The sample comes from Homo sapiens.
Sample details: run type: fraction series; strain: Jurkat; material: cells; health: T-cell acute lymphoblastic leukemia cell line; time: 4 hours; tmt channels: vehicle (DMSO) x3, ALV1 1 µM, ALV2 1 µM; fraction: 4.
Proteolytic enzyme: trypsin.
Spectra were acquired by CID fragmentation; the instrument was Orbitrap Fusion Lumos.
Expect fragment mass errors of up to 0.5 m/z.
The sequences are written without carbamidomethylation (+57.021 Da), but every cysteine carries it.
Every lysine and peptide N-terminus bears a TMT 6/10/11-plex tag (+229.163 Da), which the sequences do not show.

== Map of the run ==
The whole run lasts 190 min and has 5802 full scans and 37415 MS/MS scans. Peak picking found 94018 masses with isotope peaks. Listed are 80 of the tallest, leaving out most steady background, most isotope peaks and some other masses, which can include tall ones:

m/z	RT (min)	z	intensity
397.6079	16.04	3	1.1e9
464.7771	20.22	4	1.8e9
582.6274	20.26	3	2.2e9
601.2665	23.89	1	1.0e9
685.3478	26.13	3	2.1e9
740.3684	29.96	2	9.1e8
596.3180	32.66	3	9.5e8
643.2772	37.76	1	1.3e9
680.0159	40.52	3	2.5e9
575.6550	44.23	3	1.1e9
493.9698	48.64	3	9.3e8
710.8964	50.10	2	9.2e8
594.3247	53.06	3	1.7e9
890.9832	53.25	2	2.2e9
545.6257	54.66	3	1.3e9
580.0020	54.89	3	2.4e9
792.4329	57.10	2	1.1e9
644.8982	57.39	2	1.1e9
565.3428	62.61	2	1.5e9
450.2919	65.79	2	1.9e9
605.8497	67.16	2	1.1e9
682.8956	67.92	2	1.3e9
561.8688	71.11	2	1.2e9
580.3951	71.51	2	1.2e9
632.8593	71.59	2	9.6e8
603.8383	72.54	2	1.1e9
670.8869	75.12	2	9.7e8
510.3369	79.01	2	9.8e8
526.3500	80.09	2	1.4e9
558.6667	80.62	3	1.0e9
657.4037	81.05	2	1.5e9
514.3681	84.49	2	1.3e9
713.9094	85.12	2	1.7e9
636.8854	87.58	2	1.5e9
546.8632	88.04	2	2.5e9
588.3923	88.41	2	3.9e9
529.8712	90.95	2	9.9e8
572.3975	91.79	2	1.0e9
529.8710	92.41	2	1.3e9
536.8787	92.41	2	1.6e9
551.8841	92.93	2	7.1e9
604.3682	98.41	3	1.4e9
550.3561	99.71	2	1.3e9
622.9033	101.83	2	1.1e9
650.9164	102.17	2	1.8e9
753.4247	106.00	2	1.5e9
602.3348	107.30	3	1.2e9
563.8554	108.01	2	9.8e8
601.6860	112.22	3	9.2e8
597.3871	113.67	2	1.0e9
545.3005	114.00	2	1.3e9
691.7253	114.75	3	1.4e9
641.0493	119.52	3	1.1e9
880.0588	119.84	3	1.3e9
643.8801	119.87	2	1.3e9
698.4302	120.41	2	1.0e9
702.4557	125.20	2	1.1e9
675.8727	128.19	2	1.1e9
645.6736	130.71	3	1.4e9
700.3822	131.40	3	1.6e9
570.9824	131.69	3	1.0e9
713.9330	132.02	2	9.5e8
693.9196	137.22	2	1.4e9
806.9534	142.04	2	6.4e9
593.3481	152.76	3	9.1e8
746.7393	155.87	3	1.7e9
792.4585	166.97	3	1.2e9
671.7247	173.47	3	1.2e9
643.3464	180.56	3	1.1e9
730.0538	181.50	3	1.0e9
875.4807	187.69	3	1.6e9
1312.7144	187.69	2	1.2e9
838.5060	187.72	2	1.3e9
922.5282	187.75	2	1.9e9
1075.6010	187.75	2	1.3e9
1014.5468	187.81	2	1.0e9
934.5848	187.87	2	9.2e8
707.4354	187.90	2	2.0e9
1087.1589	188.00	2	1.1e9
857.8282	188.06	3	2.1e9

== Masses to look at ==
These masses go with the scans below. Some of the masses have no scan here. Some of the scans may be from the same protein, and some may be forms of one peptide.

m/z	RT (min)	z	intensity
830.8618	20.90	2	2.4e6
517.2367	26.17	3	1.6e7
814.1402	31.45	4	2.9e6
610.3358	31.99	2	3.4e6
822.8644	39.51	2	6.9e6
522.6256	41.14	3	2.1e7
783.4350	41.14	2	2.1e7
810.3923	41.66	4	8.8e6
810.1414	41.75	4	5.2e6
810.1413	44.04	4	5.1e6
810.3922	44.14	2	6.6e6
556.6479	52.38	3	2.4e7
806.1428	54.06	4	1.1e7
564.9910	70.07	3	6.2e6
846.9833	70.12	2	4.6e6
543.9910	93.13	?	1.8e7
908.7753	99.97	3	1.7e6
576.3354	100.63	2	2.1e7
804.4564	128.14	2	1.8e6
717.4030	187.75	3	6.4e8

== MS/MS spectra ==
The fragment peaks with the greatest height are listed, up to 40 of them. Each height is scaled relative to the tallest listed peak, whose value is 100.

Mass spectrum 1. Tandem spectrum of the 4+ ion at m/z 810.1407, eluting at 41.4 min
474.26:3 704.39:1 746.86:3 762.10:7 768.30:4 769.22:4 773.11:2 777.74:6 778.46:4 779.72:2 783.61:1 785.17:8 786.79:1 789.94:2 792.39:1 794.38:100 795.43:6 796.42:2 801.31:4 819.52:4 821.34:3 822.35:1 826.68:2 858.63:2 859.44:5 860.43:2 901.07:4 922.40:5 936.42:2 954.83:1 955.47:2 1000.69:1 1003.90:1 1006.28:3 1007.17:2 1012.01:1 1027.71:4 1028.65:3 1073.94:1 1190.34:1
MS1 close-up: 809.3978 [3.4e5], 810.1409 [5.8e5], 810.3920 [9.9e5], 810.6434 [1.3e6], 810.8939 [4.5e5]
Marked peaks: b2 474.26, b12 2+ 819.52, b5 821.34, b5 iso1 822.35, y7 859.44, y7 iso1 860.43, b6 936.42
Suggested sequence: EDSMEDRGEEDDSLAIKPPQQM(ox)SR
Certainty: high
From: Cyclin-dependent kinase 11B (CDK11B, P21127) (or a close relative)

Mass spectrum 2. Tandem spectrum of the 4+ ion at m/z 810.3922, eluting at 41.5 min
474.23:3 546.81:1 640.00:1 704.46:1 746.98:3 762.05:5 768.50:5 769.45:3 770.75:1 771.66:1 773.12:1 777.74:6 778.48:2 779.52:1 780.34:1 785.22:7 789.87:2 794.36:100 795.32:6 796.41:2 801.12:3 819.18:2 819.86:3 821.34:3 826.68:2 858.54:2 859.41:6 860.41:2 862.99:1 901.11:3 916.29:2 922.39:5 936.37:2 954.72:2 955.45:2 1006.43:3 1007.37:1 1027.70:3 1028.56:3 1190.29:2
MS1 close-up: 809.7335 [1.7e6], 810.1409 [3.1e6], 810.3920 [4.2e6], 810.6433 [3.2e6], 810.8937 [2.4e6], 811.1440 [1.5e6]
Marked peaks: b2 474.23, y12 2+ 801.12, b5 821.34, y7 859.41, y7 iso1 860.41, b6 936.37
Suggested sequence: EDSMEDRGEEDDSLAIKPPQQM(ox)SR with an M+1 precursor
Certainty: very high
From: Cyclin-dependent kinase 11B (CDK11B, P21127) (or a close relative)

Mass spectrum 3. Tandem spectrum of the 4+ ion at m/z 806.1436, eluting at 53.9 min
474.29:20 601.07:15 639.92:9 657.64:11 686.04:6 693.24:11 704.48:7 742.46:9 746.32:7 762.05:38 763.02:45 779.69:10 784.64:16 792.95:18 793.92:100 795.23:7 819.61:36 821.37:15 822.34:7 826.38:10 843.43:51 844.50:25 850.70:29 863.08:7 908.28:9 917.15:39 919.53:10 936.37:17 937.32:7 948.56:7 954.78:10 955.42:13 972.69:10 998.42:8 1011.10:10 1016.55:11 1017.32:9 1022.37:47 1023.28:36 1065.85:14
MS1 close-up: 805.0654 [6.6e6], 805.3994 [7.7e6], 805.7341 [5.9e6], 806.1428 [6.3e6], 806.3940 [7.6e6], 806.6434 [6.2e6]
Relative to scan 1, the neutral mass is about 15.99 Da lighter. The peaks in common include that scan's b2, b5, b6 and b12 2+. Shifted by that mass: that scan's y7 to 843.43.
Marked peaks: b2 474.29, y8 2+ 601.07, b9 2+ 639.92, y9 2+ 657.64, b10 2+ 704.48, y6 746.32, b11 2+ 762.05, y18 3+ 763.02, y12 2+ 792.95, b17 3+ 793.92, b12 2+ 819.61, b5 821.37, b5 iso1 822.34, y7-NH3 or b18 3+ 826.38, y7 843.43, y7 iso1 844.50, y13 2+ 850.70, b13 2+ 863.08, y14 2+ 908.28, y22 3+ 917.15, b14 2+ 919.53, b6 936.37, b6 iso1 937.32, b15 2+ 954.78, y15 2+ 972.69, y17 2+ 1065.85
Suggested sequence: EDSMEDRGEEDDSLAIKPPQQMSR
Certainty: very high
From: Cyclin-dependent kinase 11B (CDK11B, P21127) (or a close relative)

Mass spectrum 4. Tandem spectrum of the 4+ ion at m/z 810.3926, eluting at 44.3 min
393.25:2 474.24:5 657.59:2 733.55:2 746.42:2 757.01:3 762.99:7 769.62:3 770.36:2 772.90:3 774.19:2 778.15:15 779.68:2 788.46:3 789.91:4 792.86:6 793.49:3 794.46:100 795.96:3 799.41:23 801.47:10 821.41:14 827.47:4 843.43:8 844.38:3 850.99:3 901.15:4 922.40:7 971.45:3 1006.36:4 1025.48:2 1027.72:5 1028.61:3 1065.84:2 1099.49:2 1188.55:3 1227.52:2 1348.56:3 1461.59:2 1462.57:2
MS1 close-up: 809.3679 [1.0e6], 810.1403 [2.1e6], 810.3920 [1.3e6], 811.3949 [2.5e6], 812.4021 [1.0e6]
Marked peaks: y3 393.25, b2 474.24, y9 2+ 657.59, y6 746.42, b17 3+ 799.41, y19 3+ 801.47, b12 2+ 827.47, y7 843.43, y7 iso1 844.38, y17 2+ 1065.84
Suggested sequence: EDSM(ox)EDRGEEDDSLAIKPPQQMSR with an M+1 precursor
Certainty: high
From: Cyclin-dependent kinase 11B (CDK11B, P21127) (or a close relative)

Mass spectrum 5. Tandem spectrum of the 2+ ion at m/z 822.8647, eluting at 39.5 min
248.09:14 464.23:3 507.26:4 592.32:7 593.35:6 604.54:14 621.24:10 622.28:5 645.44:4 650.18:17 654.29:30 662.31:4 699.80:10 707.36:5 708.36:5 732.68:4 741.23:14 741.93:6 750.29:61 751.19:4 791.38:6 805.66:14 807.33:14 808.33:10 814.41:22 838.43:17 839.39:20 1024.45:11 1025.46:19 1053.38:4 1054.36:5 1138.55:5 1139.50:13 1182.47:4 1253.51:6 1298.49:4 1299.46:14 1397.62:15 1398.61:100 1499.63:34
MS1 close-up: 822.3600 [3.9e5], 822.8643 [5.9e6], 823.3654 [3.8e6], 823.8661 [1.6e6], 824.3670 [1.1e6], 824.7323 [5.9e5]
Marked peaks: y2 248.09, b2 464.23, y4 507.26, b3 592.32, y5 621.24, y5 iso1 622.28, b4 707.36, y6 750.29, y6 iso1 751.19, y7 807.33, b5 838.43, b7 1024.45, y9 1053.38, b8 1138.55, b9 1298.49, b10 1397.62
Suggested sequence: YAQDMGENCVTQ
Certainty: very high
From: Centrosomal protein of 85 kDa (CEP85, Q6P2H3)

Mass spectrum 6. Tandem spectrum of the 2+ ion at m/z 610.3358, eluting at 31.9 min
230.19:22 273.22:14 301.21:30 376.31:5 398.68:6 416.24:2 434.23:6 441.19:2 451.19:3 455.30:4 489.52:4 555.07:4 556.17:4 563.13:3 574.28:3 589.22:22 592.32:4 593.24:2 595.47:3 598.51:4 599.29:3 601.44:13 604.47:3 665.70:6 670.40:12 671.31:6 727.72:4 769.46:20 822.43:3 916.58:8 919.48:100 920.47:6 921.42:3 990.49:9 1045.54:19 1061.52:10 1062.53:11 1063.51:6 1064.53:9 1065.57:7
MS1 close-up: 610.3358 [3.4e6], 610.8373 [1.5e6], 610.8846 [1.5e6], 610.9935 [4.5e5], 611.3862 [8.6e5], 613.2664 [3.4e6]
Marked peaks: a1 273.22, b1 301.21, y3-NH3 434.23, y3 451.19, b3 455.30, precursor-H2O 2+ 601.44, b6 670.40, b6 iso1 671.31, b7 769.46, y8 822.43, b8 916.58, y9 919.48, y9 iso1 920.47, b9 1045.54
Suggested sequence: APGSGAVFER
Certainty: very high
From: Centrosomal protein of 85 kDa (CEP85, Q6P2H3)

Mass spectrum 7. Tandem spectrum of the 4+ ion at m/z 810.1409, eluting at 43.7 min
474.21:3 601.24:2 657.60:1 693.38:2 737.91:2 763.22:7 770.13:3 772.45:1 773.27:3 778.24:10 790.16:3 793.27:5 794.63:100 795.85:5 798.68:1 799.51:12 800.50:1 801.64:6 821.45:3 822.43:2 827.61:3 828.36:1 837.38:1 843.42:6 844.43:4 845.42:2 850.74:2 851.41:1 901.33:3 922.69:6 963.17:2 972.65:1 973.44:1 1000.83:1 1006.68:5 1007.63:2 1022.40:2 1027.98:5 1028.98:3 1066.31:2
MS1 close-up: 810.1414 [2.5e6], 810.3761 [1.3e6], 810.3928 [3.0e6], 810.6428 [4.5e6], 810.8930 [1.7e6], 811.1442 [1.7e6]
Compared with scan 3, the neutral mass is about 15.99 Da heavier. Shared peaks include scan 3's b2, y7 and y13 2+. Moved by the same mass, divided by the ion's charge: that scan's b12 2+ to 827.61, b17 3+ to 799.51.
Marked peaks: b2 474.21, b17 3+ 799.51, b12 2+ 827.61, y7 843.42, y7 iso1 844.43, y13 2+ 850.74, y16-H2O 2+ 1027.98
Suggested sequence: EDSM(ox)EDRGEEDDSLAIKPPQQMSR
Certainty: high
From: Cyclin-dependent kinase 11B (CDK11B, P21127) (or a close relative)

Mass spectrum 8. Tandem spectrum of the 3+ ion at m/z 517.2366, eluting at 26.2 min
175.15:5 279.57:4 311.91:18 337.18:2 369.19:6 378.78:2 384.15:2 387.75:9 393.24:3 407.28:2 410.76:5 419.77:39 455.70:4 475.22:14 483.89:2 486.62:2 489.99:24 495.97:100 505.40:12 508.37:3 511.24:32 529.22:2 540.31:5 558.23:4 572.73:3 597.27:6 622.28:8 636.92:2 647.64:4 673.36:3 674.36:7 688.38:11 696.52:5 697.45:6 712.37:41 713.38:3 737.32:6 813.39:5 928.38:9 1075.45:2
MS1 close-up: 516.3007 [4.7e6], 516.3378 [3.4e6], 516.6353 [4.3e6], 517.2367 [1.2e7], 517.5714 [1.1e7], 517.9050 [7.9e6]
Marked peaks: y1 175.15, y4 2+ 311.91, y5 2+ 369.19, b1 393.24, b5 2+ 407.28, y6-H2O 2+ 410.76, y6 2+ 419.77, b6-H2O 2+ 455.70, y3 475.22, y8 2+ 505.40, precursor-H2O 3+ 511.24, b7-H2O 2+ 529.22, b2 540.31, b3 597.27, y4 622.28, b9 2+ 688.38, b4 712.37, b4 iso1 713.38, y5 737.32, b5 813.39, b6 928.38, b7 1075.45
Suggested sequence: YFGDTDM(ox)YHR
Certainty: very high
From: DnaJ homolog subfamily B member 12 (DNAJB12, Q9NXW2)

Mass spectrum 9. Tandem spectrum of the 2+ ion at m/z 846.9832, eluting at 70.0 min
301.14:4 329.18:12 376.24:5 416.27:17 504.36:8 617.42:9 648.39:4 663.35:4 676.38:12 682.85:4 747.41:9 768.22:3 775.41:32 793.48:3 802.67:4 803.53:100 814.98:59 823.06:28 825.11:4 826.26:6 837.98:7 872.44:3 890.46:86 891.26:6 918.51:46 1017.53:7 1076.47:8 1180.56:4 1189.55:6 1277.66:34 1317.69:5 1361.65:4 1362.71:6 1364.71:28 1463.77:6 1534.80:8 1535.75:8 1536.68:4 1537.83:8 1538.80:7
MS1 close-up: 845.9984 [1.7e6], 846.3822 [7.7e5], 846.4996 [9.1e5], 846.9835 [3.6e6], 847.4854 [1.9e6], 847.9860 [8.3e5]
Marked peaks: a1 301.14, b1 329.18, y1 376.24, b2 416.27, y2 504.36, y3 617.42, a4 648.39, b4 676.38, y10 2+ 682.85, a5 747.41, b5 775.41, y5 803.53, precursor-H2O 2+ 837.98, b6-H2O 872.44, b6 890.46, y6 918.51, y7 1017.53, b8 1076.47, y8 1180.56, b9 1189.55, y9 1277.66, b10 1317.69, y10 1364.71
Suggested sequence: VSPYVN(deam)GEIQK
Certainty: very high
From: Interferon-induced 35 kDa protein (IFI35, P80217)

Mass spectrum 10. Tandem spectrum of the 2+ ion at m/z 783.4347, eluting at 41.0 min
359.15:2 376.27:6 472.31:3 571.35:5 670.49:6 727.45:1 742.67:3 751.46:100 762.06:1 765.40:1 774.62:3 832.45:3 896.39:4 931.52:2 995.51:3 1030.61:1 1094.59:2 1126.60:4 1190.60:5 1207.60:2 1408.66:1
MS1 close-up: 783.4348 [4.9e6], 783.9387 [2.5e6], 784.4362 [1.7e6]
Marked peaks: y1 376.27, b2 472.31, b3 571.35, b4 670.49, b5 727.45, precursor-H2O 2+ 774.62, y6 896.39, y7 995.51, y8 1094.59
Suggested sequence: EIVVGSNM(ox)DK
Certainty: very high
From: Cyclin-dependent kinase 11B (CDK11B, P21127) (or a close relative)

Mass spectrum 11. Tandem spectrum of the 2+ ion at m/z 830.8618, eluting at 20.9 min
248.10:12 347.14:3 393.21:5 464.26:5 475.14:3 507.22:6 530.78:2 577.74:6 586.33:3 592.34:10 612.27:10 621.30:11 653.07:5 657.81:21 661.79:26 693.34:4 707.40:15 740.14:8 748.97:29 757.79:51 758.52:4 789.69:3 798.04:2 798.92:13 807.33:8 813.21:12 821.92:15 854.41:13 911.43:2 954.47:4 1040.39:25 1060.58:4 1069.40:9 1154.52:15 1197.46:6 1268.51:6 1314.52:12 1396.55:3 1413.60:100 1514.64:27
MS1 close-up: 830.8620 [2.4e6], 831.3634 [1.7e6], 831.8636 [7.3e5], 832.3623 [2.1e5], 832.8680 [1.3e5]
Compared with scan 5, this peptide measures about 15.99 Da heavier. The peaks in common include scan 5's b2, b3, b4, y2, y4, y5 and y7. Moved by the same mass: that scan's b5 to 854.41, b7 to 1040.39, b8 to 1154.52, b9 to 1314.52, b10 to 1413.60.
Marked peaks: y2 248.10, y3 347.14, b1 393.21, b2 464.26, y4 507.22, b3 592.34, y5 621.30, b4 707.40, y7 807.33, precursor-H2O 2+ 821.92, b5 854.41, b6 911.43, y8 954.47, b7 1040.39, y9 1069.40, b8 1154.52, y10 1197.46, y11 1268.51, b9 1314.52, b10-NH3 1396.55, b10 1413.60, b11 1514.64
Suggested sequence: YAQDM(ox)GENCVTQ
Certainty: very high
From: Centrosomal protein of 85 kDa (CEP85, Q6P2H3)

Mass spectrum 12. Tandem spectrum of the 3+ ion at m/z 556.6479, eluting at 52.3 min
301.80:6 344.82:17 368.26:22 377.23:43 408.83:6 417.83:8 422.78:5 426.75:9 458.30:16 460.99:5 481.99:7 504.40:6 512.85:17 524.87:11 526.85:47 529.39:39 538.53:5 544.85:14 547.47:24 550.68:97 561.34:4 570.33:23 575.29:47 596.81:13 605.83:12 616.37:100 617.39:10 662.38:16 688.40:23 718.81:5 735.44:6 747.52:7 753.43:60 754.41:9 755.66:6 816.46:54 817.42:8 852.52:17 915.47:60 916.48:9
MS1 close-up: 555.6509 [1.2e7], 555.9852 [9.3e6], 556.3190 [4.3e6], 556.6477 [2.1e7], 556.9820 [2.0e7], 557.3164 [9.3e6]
Marked peaks: b4 2+ 344.82, y7-H2O 2+ 368.26, y7 2+ 377.23, y8-H2O 2+ 417.83, y8 2+ 426.75, y4 458.30, b7 2+ 526.85, y5 529.39, y10 2+ 547.47, precursor-H2O 3+ 550.68, b8-H2O 2+ 561.34, b8 2+ 570.33, b3 575.29, b9-H2O 2+ 596.81, b9 2+ 605.83, y6 616.37, y6 iso1 617.39, b10 2+ 662.38, b4 688.40, b11 2+ 718.81, y7-H2O 735.44, b12 2+ 747.52, y7 753.43, y7 iso1 754.41, b5 816.46, b5 iso1 817.42, y8 852.52, b6 915.47, b6 iso1 916.48
Suggested sequence: ESELQVHSALLGR
Certainty: very high
From: Centrosomal protein of 85 kDa (CEP85, Q6P2H3)

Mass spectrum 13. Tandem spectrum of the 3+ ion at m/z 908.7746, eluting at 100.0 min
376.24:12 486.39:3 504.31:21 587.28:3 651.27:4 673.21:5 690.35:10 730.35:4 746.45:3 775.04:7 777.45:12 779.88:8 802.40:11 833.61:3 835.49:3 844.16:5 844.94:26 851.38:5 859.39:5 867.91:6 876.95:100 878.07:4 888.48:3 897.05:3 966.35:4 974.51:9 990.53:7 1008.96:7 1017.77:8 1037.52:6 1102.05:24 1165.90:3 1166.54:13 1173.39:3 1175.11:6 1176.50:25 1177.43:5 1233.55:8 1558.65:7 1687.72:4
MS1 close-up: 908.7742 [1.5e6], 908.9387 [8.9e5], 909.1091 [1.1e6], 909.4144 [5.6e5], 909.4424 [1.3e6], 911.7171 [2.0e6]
Marked peaks: y1 376.24, y2-H2O 486.39, y2 504.31, b4 673.21, y3 690.35, b12 2+ 730.35, y10 2+ 746.45, y11 2+ 775.04, y4 777.45, b13 2+ 779.88, b5 802.40, b14-H2O 2+ 835.49, y13 2+ 867.91, y5-H2O 888.48, b16 2+ 974.51, b7 990.53, b17-H2O 2+ 1008.96, y6 1037.52, b18-H2O 2+ 1102.05, b19-H2O 2+ 1165.90, y7 1166.54, b9 1176.50, b9 iso1 1177.43, b10 1233.55, b13 1558.65, b14 1687.72
Suggested sequence: QSVEETSGEGPEVEMESWQK
Certainty: very high
From: Centrosomal protein of 85 kDa (CEP85, Q6P2H3)

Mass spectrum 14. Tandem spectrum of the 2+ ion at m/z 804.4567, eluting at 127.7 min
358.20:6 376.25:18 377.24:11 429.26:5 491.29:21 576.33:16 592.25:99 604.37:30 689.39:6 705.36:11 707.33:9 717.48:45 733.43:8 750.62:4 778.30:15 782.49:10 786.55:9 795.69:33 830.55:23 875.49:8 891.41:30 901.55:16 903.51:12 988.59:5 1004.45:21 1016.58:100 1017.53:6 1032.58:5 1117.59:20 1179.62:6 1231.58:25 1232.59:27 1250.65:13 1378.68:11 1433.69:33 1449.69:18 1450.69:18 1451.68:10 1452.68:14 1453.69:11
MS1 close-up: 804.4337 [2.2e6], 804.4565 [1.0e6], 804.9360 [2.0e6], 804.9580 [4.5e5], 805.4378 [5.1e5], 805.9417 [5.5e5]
Marked peaks: y1 376.25, b2 429.26, y2 491.29, b3 576.33, b4 705.36, y4 733.43, precursor-H2O 2+ 795.69, b6 875.49, y6 903.51, b7 988.59, y7 1032.58, b8 1117.59, y8 1179.62, b9 1232.59, y9 1250.65
Suggested sequence: QAFEGLLEDK
Certainty: very high
From: Mitoguardin 2 (MIGA2, Q7L4E1)

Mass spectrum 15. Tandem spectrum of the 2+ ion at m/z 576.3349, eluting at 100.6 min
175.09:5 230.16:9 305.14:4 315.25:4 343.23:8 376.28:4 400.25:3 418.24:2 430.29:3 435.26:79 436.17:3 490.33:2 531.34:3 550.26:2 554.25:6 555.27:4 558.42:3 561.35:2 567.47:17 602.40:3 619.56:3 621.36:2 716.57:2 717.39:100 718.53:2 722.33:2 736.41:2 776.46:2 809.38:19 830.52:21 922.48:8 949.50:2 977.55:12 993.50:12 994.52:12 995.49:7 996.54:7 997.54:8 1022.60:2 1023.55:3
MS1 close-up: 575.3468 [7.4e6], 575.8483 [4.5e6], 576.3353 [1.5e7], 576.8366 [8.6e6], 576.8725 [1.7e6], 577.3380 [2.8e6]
Marked peaks: y1 175.09, y2-NH3 305.14, a1 315.25, b1 343.23, y3-NH3 418.24, b2 430.29, y3 435.26, y3 iso1 436.17, b3 531.34, y4 550.26, precursor-H2O 2+ 567.47, b4 602.40, y5 621.36, b5 717.39, b5 iso1 718.53, y6 722.33, y7 809.38, b6 830.52, a7 949.50, b7 977.55
Suggested sequence: LSTADLFR
Certainty: very high
From: Histone lysine demethylase PHF8 (PHF8, Q9UPP1)

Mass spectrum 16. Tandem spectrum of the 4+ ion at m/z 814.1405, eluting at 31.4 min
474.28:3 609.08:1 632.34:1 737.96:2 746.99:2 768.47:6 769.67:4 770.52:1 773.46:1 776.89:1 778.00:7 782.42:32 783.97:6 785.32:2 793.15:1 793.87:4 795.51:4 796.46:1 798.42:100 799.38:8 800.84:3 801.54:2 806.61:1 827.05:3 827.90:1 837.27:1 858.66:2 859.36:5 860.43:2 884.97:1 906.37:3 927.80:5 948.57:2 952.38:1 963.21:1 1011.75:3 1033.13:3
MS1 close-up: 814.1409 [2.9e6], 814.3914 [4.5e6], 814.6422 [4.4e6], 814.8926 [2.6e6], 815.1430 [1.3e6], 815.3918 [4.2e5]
Marked peaks: b2 474.28, y7 859.36, y7 iso1 860.43
Suggested sequence: EDSM(ox)EDRGEEDDSLAIKPPQQM(ox)SR
Certainty: high
From: Cyclin-dependent kinase 11B (CDK11B, P21127) (or a close relative)

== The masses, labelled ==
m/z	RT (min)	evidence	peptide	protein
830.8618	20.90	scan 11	YAQDM(ox)GENCVTQ	CEP85
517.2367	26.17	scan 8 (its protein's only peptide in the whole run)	YFGDTDM(ox)YHR	DNAJB12 (rests on one peptide)
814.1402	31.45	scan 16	EDSM(ox)EDRGEEDDSLAIKPPQQM(ox)SR	CDK11B (or a close relative)
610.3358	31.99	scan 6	APGSGAVFER	CEP85
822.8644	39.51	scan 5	YAQDMGENCVTQ	CEP85
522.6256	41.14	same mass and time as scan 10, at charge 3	EIVVGSNM(ox)DK	CDK11B (or a close relative)
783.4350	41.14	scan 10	EIVVGSNM(ox)DK	CDK11B (or a close relative)
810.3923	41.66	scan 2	EDSMEDRGEEDDSLAIKPPQQM(ox)SR with an M+1 precursor	CDK11B (or a close relative)
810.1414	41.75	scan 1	EDSMEDRGEEDDSLAIKPPQQM(ox)SR	CDK11B (or a close relative)
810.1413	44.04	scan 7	EDSM(ox)EDRGEEDDSLAIKPPQQMSR	CDK11B (or a close relative)
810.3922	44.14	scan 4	EDSM(ox)EDRGEEDDSLAIKPPQQMSR with an M+1 precursor	CDK11B (or a close relative)
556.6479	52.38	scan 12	ESELQVHSALLGR	CEP85
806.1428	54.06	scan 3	EDSMEDRGEEDDSLAIKPPQQMSR	CDK11B (or a close relative)
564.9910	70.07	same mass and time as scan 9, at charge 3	VSPYVN(deam)GEIQK	IFI35
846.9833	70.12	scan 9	VSPYVN(deam)GEIQK	IFI35
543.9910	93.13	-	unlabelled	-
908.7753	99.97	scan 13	QSVEETSGEGPEVEMESWQK	CEP85
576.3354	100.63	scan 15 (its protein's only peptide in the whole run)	LSTADLFR	PHF8 (rests on one peptide)
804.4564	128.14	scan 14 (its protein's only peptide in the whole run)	QAFEGLLEDK	MIGA2 (rests on one peptide)
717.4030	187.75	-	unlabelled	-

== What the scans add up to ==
- Scans 1, 2, 3, 4, 7, 10 and 16: 2 peptides of Cyclin-dependent kinase 11B (CDK11B, P21127). These scans cover residues 70-93 and 502-511 of its 795 residues. Each could also come from a close relative.
- Scans 5, 6, 11, 12 and 13: 4 peptides of Centrosomal protein of 85 kDa (CEP85, Q6P2H3). These scans cover residues 228-237, 360-372, 555-574 and 751-762 of its 762 residues.